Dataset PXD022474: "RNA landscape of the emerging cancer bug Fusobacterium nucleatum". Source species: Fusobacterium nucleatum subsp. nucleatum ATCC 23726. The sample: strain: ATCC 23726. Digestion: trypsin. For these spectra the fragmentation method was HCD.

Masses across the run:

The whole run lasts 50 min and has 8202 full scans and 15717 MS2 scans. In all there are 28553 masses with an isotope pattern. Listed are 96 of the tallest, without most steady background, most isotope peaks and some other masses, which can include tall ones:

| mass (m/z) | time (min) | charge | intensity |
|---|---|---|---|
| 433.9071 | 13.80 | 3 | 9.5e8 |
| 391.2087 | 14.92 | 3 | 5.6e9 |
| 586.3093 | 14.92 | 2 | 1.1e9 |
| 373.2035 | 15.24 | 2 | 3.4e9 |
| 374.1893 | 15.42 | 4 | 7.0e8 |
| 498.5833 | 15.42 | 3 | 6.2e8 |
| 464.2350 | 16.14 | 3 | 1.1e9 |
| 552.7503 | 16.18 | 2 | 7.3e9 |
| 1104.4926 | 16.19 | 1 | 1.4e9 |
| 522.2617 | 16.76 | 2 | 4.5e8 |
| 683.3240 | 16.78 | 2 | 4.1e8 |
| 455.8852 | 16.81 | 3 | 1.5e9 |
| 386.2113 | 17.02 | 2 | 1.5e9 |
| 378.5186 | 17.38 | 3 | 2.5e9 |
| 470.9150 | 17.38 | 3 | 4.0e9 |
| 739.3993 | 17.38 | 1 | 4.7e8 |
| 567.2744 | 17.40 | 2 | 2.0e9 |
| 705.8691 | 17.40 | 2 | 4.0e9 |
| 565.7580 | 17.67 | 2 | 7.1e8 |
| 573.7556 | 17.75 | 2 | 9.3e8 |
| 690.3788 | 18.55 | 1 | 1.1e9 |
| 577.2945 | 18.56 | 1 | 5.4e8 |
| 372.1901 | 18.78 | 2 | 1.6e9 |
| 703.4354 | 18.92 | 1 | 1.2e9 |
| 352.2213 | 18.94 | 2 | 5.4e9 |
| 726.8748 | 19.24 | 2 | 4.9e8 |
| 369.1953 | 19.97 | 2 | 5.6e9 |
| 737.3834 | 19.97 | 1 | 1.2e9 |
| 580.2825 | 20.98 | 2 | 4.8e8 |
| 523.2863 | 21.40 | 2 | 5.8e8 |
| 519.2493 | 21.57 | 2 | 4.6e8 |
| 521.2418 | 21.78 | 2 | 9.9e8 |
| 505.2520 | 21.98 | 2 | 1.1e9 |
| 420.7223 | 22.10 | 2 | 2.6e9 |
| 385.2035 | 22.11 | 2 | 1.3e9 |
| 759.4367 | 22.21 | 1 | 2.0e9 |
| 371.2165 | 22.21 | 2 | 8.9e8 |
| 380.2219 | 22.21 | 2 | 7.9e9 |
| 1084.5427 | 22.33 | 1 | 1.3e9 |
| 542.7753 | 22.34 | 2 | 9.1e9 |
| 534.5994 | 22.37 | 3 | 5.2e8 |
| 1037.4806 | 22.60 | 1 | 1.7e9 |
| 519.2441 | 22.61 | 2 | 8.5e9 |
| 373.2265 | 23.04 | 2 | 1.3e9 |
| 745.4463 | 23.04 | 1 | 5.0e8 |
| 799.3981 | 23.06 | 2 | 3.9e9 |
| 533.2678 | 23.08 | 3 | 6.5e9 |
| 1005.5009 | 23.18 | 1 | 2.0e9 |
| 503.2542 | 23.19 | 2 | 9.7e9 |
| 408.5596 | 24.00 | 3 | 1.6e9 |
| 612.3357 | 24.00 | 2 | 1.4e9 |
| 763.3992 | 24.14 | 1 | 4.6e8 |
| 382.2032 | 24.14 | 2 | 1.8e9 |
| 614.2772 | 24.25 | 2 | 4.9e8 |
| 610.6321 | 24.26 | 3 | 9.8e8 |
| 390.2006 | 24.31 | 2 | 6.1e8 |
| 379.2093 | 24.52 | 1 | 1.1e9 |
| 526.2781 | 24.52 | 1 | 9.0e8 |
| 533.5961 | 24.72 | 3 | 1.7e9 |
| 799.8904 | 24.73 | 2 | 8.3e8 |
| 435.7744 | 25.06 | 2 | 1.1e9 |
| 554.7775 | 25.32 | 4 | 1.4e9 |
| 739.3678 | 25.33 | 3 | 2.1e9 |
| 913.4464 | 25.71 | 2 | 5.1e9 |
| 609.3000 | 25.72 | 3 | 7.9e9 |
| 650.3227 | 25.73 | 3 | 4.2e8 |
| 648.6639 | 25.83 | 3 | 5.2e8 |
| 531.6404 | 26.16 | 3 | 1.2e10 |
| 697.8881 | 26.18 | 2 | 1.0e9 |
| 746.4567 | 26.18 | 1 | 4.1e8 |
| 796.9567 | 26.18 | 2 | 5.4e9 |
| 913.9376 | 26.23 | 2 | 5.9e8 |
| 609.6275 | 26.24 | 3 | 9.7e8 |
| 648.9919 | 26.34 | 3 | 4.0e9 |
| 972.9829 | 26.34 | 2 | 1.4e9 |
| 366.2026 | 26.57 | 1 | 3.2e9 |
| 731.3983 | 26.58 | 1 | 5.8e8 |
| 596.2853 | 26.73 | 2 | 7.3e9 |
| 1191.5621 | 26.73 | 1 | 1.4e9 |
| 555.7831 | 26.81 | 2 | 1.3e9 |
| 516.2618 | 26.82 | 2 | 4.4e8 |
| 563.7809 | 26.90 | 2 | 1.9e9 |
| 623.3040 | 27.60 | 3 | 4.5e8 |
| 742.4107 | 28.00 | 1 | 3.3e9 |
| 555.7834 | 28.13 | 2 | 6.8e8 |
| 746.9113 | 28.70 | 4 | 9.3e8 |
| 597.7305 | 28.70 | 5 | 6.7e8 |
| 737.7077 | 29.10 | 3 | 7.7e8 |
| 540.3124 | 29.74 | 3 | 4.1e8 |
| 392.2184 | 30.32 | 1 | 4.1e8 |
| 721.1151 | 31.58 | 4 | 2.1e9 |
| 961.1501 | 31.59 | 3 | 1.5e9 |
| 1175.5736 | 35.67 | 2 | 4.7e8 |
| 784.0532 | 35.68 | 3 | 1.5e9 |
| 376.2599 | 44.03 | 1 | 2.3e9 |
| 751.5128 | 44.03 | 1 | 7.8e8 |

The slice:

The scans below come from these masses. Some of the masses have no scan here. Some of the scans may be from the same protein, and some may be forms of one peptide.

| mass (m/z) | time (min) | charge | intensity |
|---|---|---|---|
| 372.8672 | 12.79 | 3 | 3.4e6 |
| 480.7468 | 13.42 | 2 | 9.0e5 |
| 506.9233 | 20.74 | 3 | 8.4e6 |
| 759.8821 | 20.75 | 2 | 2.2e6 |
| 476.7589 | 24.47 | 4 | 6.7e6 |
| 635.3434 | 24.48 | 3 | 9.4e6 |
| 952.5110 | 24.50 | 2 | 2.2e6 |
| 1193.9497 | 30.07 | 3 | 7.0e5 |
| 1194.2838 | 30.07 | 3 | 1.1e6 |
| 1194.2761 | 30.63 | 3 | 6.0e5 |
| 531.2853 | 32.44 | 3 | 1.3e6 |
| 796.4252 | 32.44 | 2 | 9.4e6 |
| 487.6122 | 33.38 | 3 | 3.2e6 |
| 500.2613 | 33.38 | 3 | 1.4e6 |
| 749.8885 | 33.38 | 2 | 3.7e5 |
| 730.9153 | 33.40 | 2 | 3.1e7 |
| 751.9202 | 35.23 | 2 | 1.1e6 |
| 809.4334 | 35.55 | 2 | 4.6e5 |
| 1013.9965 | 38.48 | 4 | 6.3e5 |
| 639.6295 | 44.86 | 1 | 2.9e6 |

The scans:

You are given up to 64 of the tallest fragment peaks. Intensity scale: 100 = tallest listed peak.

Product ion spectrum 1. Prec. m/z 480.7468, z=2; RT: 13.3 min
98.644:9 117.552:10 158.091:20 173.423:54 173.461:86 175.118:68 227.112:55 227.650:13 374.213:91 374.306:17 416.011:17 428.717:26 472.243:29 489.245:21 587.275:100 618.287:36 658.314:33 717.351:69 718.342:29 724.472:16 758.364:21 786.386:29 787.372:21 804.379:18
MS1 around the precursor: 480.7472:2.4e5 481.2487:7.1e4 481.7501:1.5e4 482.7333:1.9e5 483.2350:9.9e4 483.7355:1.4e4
Sequence: SRVEDAQR - 0.99
Matched peaks: 158.091 is y_1-17 | 175.118 is y_1 | 227.112 is b_2-17 | 374.213 is y_3 | 428.717 is y_7-17^2+ | 472.243 is b_4 | 489.245 is y_4 | 587.275 is b_5 | 618.287 is y_5 | 658.314 is b_6 | 717.351 is y_6 | 786.386 is b_7

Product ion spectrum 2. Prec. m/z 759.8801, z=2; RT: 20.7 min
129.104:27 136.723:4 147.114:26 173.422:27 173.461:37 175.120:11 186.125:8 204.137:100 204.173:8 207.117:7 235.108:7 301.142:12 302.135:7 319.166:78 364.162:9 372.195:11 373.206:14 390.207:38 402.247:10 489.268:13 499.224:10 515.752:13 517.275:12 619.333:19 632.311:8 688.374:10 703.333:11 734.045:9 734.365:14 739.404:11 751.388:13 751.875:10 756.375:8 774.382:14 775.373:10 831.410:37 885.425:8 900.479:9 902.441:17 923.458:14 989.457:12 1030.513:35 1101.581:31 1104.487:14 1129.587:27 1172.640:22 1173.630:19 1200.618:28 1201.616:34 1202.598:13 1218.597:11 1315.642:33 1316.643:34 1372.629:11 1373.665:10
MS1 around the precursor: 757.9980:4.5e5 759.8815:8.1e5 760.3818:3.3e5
Sequence: FSEVRPDAQVAN(+0.98)GK - 0.99
Matched peaks: 129.104 is y_1-18 | 147.114 is y_1 | 186.125 is y_2-18 | 204.137 is y_2 | 207.117 is a_2 | 235.108 is b_2 | 302.135 is y_3-17 | 319.166 is y_3 | 372.195 is y_4-18 | 390.207 is y_4 | 489.268 is y_5 | 515.752 is b_9^2+ | 619.333 is b_5 | 688.374 is y_7 | 751.388 is prec-17^2+ | 831.410 is b_7 | 885.425 is b_8-17 | 902.441 is b_8 | 1030.513 is b_9 | 1101.581 is a_10 | 1129.587 is b_10 | 1200.618 is b_11 | 1201.616 is b_11 13C | 1315.642 is b_12 | 1316.643 is b_12 13C | 1372.629 is b_13

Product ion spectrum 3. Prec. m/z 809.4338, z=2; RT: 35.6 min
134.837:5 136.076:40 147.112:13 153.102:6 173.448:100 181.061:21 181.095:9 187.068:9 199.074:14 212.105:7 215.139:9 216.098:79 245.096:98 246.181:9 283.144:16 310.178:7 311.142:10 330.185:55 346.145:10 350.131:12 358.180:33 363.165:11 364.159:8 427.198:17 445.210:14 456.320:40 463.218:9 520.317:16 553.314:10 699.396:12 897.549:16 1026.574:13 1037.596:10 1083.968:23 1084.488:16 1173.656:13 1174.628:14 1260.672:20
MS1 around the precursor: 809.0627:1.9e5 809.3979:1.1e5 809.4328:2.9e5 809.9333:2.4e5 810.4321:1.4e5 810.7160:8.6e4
Sequence: (+26.02)-M(+15.99)ALSFEVVENPIVK - 0.85 or anything else - 0.15
Matched peaks: 147.112 is y_1 | 181.095 is b_2-64 | 212.105 is internal-NP | 245.096 is b_2 | 246.181 is y_2 | 330.185 is a_3 | 358.180 is b_3 | 427.198 is b_4-18 | 445.210 is b_4 | 456.320 is y_4 | 463.218 is internal-SFEV | 699.396 is y_6 | 897.549 is y_8 | 1026.574 is y_9 | 1173.656 is y_10 | 1260.672 is y_11

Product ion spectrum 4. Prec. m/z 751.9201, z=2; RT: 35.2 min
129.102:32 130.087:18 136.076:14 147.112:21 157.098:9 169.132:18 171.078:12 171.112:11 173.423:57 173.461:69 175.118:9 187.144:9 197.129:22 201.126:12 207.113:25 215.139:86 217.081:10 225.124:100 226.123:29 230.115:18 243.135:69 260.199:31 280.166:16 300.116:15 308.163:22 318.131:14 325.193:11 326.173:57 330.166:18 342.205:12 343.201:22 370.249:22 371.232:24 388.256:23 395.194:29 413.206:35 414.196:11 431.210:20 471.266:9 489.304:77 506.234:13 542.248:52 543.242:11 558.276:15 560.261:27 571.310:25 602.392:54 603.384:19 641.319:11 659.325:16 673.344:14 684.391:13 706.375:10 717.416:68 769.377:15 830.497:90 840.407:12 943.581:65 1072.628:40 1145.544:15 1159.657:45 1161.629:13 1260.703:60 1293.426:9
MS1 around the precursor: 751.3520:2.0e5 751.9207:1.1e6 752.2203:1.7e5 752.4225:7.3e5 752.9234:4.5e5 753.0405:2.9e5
Sequence: (+42.01)-VTTSELLDITQLK - 0.90
Matched peaks: 129.102 is y_1-18 | 130.087 is y_1-17 | 147.112 is y_1 | 215.139 is a_2 | 217.081 is internal-SE | 225.124 is b_2-18 | 230.115 is internal-TQ | 243.135 is b_2 | 260.199 is y_2 | 318.131 is internal-TSE | 326.173 is b_3-18 | 330.166 is internal-SEL | 342.205 is internal-LLD | 343.201 is internal-ITQ | 370.249 is y_3-18 | 371.232 is y_3-17 | 388.256 is y_3 | 413.206 is b_4-18 | 431.210 is b_4 | 489.304 is y_4 | 542.248 is b_5-18 | 560.261 is b_5 | 602.392 is y_5 | 673.344 is b_6 | 717.416 is y_6 | 830.497 is y_7 | 943.581 is y_8 | 1072.628 is y_9 | 1159.657 is y_10 | 1260.703 is y_11

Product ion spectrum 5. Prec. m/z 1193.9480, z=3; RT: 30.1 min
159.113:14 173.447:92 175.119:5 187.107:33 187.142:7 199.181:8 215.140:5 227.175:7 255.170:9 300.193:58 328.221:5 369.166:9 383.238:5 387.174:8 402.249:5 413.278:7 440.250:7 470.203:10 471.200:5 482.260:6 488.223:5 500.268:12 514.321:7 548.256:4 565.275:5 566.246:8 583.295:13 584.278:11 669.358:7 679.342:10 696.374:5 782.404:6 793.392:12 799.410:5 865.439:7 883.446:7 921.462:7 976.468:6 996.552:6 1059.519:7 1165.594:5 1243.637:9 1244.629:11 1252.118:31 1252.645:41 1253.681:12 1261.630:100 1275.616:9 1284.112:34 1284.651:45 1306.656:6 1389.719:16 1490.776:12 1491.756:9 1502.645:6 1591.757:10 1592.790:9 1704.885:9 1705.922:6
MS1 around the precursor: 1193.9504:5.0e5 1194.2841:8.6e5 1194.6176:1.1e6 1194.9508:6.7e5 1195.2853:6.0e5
Sequence: SVIITGNNTIPTSTIM(+15.99)SELTTKPGSVQNYNNLR - 0.90
Matched peaks: 159.113 is a_2 | 175.119 is y_1 | 187.107 is b_2 | 300.193 is b_3 | 328.221 is internal-IIT | 402.249 is y_3 | 413.278 is b_4 | 500.268 is internal-PTSTI | 514.321 is b_5 | 679.342 is y_5 | 782.404 is b_8-17 | 793.392 is y_6 | 883.446 is b_9-17 | 921.462 is y_7 | 996.552 is b_10-17 | 1243.637 is y_11-18 | 1261.630 is y_11 | 1275.616 is y_23-17^2+ | 1389.719 is y_12 | 1490.776 is y_13 | 1704.885 is y_15

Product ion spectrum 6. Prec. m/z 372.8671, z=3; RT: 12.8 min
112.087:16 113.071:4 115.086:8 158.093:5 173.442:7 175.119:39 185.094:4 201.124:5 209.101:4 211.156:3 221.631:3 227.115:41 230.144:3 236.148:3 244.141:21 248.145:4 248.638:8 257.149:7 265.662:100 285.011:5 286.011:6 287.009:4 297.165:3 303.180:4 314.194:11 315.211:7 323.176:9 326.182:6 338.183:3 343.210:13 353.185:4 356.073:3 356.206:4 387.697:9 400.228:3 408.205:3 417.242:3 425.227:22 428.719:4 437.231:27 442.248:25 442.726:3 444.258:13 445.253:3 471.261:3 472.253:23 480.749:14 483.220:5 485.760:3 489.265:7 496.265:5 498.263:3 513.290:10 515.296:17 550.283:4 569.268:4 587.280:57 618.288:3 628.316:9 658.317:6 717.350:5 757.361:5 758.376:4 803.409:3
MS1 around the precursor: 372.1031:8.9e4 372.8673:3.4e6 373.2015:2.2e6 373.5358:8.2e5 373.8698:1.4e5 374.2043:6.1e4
Compared with scan 1, the neutral mass is about 156.10 Da heavier. Recurring here: scan 1's b_4, b_5, b_6 and y_1.
Sequence: SRVEDAQRR - 0.99
Matched peaks: 112.087 is imm(R-17) | 158.093 is y_1-17 | 175.119 is y_1 | 221.631 is y_3-17^2+ | 227.115 is b_2-17 | 230.144 is y_3^2+ | 244.141 is b_2 | 257.149 is y_4-17^2+ | 265.662 is y_4^2+ | 314.194 is y_2-17 | 315.211 is a_3 | 323.176 is y_5^2+ | 326.182 is b_3-17 | 343.210 is b_3 | 356.206 is internal-AQR | 387.697 is y_6^2+ | 428.719 is y_7-17^2+ | 437.231 is y_7^2+ | 444.258 is a_4 | 472.253 is b_4 | 513.290 is y_4-17 | 569.268 is b_5-18 | 587.280 is b_5 | 628.316 is y_5-17 | 658.317 is b_6 | 757.361 is y_6-17

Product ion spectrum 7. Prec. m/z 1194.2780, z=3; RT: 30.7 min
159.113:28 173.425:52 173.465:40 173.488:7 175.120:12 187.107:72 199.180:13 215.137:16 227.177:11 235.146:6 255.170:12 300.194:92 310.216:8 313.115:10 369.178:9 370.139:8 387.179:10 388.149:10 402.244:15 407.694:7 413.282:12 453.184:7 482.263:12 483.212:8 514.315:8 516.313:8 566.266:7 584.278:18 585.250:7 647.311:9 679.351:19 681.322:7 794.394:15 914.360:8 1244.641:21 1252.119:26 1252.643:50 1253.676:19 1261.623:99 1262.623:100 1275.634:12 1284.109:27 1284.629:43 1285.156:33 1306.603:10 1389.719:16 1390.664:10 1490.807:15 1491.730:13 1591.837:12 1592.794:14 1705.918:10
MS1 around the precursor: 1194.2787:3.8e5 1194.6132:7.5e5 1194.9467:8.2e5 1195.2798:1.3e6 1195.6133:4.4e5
Sequence: SVIITGNNTIPTSTIM(+15.99)SELTTKPGSVQN(+0.98)YNNLR - 0.45 or anything else - 0.55
Matched peaks: 159.113 is a_2 | 175.120 is y_1 | 187.107 is b_2 | 199.180 is internal-II-28 | 215.137 is internal-IT | 227.177 is internal-II | 300.194 is b_3 | 402.244 is y_3 | 413.282 is b_4 | 514.315 is b_5 | 679.351 is y_5 | 794.394 is y_6 | 1262.623 is y_11 | 1275.634 is y_23-18^2+ | 1284.629 is y_23^2+ | 1491.730 is y_13 | 1592.794 is y_14 | 1705.918 is y_15

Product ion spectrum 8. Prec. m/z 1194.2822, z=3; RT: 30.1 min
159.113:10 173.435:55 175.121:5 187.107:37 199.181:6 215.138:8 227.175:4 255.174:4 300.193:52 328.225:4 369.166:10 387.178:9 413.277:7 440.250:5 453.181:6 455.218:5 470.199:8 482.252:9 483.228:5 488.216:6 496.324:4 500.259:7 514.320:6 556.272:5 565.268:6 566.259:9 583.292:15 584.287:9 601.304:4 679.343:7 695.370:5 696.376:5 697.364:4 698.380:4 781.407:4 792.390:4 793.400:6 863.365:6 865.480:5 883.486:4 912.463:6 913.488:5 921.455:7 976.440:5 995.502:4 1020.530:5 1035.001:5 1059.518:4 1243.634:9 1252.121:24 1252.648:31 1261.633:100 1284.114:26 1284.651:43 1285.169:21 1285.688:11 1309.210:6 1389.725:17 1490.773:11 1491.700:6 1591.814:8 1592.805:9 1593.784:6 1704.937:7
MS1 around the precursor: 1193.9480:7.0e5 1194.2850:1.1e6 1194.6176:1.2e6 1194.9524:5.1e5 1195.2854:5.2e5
Sequence: SVIITGNNTIPTSTIM(+15.99)SELTTKPGSVQNYNNLR as its M+1 isotope - 0.65 or SVIITGNN(+0.98)TIPTSTIM(+15.99)SELTTKPGSVQNYNNLR - 0.15 or SVIITGN(+0.98)NTIPTSTIM(+15.99)SELTTKPGSVQNYNNLR - 0.10
Matched peaks, taking the likeliest candidate: 159.113 is a_2 | 175.121 is y_1 | 187.107 is b_2 | 300.193 is b_3 | 328.225 is internal-IIT | 413.277 is b_4 | 514.320 is b_5 | 679.343 is y_5 | 695.370 is y_12^2+ | 781.407 is b_8-18 | 793.400 is y_6 | 921.455 is y_7 | 1020.530 is y_8 | 1243.634 is y_11-18 | 1261.633 is y_11 | 1389.725 is y_12 | 1490.773 is y_13 | 1591.814 is y_14 | 1592.805 is y_14 13C

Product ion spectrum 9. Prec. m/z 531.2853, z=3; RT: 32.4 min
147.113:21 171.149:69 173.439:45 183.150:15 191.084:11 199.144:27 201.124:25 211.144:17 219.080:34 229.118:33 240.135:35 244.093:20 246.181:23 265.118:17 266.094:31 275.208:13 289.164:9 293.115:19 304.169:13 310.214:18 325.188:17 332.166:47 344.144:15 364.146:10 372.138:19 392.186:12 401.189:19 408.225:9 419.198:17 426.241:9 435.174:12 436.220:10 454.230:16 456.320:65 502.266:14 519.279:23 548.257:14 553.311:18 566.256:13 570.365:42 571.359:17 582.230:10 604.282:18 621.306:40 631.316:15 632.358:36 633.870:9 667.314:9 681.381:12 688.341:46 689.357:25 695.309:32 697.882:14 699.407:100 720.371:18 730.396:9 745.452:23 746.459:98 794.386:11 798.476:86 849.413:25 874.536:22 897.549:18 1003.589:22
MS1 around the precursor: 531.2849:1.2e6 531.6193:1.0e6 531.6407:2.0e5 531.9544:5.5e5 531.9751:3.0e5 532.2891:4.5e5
Compared with scan 3, this peptide measures about 26.02 Da lighter. Shared peaks include that scan's y_1, y_2, y_4, y_6 and y_8. Shifted by that mass: scan 3's b_2 to 219.080, b_3 to 332.166, b_4 to 419.198.
Sequence: M(+15.99)ALSFEVVENPIVK - 0.99
Matched peaks: 147.113 is y_1 | 191.084 is a_2 | 219.080 is b_2 | 246.181 is y_2 | 304.169 is a_3 | 310.214 is internal-PIV | 325.188 is internal-NPI | 332.166 is b_3 | 401.189 is b_4-18 | 419.198 is b_4 | 454.230 is internal-ENPI | 456.320 is y_4 | 502.266 is b_5-64 | 548.257 is b_5-18 | 566.256 is b_5 | 570.365 is y_5 | 667.314 is a_6 | 695.309 is b_6 | 699.407 is y_6 | 794.386 is b_7 | 798.476 is y_7 | 897.549 is y_8

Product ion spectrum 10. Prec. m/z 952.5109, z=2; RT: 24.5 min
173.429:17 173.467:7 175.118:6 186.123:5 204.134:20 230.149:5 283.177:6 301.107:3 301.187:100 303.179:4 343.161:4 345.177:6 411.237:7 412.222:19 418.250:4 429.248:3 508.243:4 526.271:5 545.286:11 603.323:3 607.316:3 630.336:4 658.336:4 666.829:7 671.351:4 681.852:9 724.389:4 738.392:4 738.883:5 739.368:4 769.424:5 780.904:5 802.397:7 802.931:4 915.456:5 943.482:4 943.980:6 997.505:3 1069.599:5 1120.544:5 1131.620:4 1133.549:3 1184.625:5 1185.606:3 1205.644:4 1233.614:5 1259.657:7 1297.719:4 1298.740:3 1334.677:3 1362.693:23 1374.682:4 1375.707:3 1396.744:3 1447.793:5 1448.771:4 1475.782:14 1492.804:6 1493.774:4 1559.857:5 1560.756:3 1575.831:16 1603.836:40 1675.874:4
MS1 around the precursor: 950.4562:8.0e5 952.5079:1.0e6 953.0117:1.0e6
Sequence: TKDYVIDREIEIQPGK - 0.99
Matched peaks: 186.123 is y_2-18 | 204.134 is y_2 | 230.149 is b_2 | 283.177 is y_3-18 | 301.187 is y_3 | 345.177 is b_3 | 411.237 is y_4-18 | 412.222 is y_4-17 | 429.248 is y_4 | 508.243 is b_4 | 607.316 is b_5 | 681.852 is b_11^2+ | 738.392 is b_12^2+ | 943.980 is prec-17^2+ | 1069.599 is y_9 | 1120.544 is b_9 | 1184.625 is y_10 | 1297.719 is y_11 | 1362.693 is b_11 | 1475.782 is b_12 | 1559.857 is y_13 | 1575.831 is a_13 | 1603.836 is b_13

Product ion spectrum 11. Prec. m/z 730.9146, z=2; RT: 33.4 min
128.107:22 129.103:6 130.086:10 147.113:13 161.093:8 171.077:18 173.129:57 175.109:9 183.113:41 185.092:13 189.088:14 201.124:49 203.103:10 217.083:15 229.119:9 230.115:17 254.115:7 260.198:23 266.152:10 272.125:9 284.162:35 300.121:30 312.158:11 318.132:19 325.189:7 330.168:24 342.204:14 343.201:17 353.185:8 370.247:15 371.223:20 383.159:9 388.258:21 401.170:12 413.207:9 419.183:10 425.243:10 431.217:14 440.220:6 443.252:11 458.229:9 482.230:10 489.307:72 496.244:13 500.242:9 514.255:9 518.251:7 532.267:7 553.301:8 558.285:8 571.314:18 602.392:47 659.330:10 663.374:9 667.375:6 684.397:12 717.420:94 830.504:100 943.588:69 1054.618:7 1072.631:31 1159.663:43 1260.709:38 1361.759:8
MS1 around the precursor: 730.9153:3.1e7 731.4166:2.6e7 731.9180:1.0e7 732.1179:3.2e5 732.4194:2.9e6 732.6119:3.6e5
Relative to scan 4, this peptide measures about 42.01 Da lighter. The peaks in common include scan 4's y_4, y_5, y_6, y_7, y_8, y_9, y_10 and y_11. Shifted by that mass: that scan's b_2 to 201.124, b_5 to 518.251.
Sequence: VTTSELLDITQLK - 0.99
Matched peaks: 129.103 is y_1-18 | 130.086 is y_1-17 | 147.113 is y_1 | 161.093 is internal-TS-28 | 171.077 is internal-TS-18 | 173.129 is a_2 | 175.109 is internal-TT-28 | 183.113 is b_2-18 | 185.092 is internal-TT-18 | 189.088 is internal-TS | 201.124 is b_2 | 203.103 is internal-TT | 217.083 is internal-SE | 229.119 is internal-LD | 230.115 is internal-TQ | 260.198 is y_2 | 284.162 is b_3-18 | 300.121 is internal-TSE-18 | 312.158 is internal-SEL-18 | 318.132 is internal-TSE | 325.189 is internal-ITQ-18 | 330.168 is internal-SEL | 342.204 is internal-LLD | 343.201 is internal-ITQ | 370.247 is y_3-18 | 388.258 is y_3 | 419.183 is internal-TTSE | 431.217 is internal-TSEL | 443.252 is internal-SELL | 458.229 is internal-DITQ | 489.307 is y_4 | 500.242 is b_5-18 | 518.251 is b_5 | 602.392 is y_5 | 717.420 is y_6 | 830.504 is y_7 | 943.588 is y_8 | 1054.618 is y_9-18 | 1072.631 is y_9 | 1159.663 is y_10 | 1260.709 is y_11 | 1361.759 is y_12

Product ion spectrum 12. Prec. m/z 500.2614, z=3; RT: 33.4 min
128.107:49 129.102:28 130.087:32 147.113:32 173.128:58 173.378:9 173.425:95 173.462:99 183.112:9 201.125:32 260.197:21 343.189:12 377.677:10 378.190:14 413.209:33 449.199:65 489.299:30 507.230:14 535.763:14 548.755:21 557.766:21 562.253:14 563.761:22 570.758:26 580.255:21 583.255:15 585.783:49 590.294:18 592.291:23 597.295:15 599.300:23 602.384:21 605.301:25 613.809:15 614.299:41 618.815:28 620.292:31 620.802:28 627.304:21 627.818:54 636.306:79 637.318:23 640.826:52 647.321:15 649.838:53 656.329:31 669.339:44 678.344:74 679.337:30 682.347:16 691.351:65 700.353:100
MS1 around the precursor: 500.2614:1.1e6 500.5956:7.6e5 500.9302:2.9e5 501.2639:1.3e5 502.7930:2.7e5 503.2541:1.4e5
Against scan 11, the neutral mass is about 37.95 Da heavier. Shared peaks include scan 11's b_2, y_1, y_2, y_4 and y_5.
Sequence: VTTSELLDITQLK and a calcium ion in place of two protons (+37.947 Da), position not fixed by the fragments - 0.90
Matched peaks: 129.102 is y_1-18 | 130.087 is y_1-17 | 147.113 is y_1 | 173.128 is a_2 | 183.112 is b_2-18 | 201.125 is b_2 | 260.197 is y_2 | 378.190 is y_6^2+ | 489.299 is y_4 | 590.294 is y_10-18^2+ | 599.300 is y_10^2+ | 602.384 is y_5 | 640.826 is y_11-18^2+ | 649.838 is y_11^2+ | 691.351 is y_12-18^2+ | 700.353 is y_12^2+

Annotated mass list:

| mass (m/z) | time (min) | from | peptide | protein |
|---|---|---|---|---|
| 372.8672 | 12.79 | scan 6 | SRVEDAQRR | Outer membrane protein, OMP85 family (D5REY3) |
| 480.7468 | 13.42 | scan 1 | SRVEDAQR | Outer membrane protein, OMP85 family (D5REY3) |
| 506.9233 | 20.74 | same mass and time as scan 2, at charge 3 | FSEVRPDAQVAN(+0.98)GK | Outer membrane protein, OMP85 family (D5REY3) |
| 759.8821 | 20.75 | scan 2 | FSEVRPDAQVAN(+0.98)GK | Outer membrane protein, OMP85 family (D5REY3) |
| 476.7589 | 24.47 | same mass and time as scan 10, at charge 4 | TKDYVIDREIEIQPGK | Outer membrane protein, OMP85 family (D5REY3) |
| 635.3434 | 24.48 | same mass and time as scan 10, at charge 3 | TKDYVIDREIEIQPGK | Outer membrane protein, OMP85 family (D5REY3) |
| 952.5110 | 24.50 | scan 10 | TKDYVIDREIEIQPGK | Outer membrane protein, OMP85 family (D5REY3) |
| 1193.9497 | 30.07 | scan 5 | SVIITGNNTIPTSTIM(+15.99)SELTTKPGSVQNYNNLR | Outer membrane protein, OMP85 family (D5REY3) |
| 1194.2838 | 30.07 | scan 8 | SVIITGNNTIPTSTIM(+15.99)SELTTKPGSVQNYNNLR as its M+1 isotope (uncertain) | Outer membrane protein, OMP85 family (D5REY3) |
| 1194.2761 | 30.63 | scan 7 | SVIITGNNTIPTSTIM(+15.99)SELTTKPGSVQN(+0.98)YNNLR (only a guess) | Outer membrane protein, OMP85 family (D5REY3), if the peptide is right |
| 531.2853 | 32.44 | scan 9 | M(+15.99)ALSFEVVENPIVK | Outer membrane protein, OMP85 family (D5REY3) |
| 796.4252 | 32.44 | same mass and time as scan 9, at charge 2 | M(+15.99)ALSFEVVENPIVK | Outer membrane protein, OMP85 family (D5REY3) |
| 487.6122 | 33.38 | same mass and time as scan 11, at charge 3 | VTTSELLDITQLK | Outer membrane protein, OMP85 family (D5REY3) |
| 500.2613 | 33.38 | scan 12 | VTTSELLDITQLK and a calcium ion in place of two protons (+37.947 Da), position not fixed by the fragments | Outer membrane protein, OMP85 family (D5REY3) |
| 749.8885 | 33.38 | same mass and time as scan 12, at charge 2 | VTTSELLDITQLK + a calcium ion in place of two protons (+37.947 Da) (site open) | Outer membrane protein, OMP85 family (D5REY3) |
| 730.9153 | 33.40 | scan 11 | VTTSELLDITQLK | Outer membrane protein, OMP85 family (D5REY3) |
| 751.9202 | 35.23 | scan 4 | (+42.01)-VTTSELLDITQLK | Outer membrane protein, OMP85 family (D5REY3) |
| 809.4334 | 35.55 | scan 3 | (+26.02)-M(+15.99)ALSFEVVENPIVK | Outer membrane protein, OMP85 family (D5REY3) |
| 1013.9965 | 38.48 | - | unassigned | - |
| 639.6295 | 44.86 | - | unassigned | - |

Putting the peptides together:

- Scans 1, 2, 3, 4, 5, 6, 8, 9, 10, 11 and 12: 7 peptides of Outer membrane protein, OMP85 family (HMPREF0397_1768, D5REY3). These scans cover residues 137-149, 157-165, 172-232 and 298-313 of its 702 residues. Scan 7 may belong here too.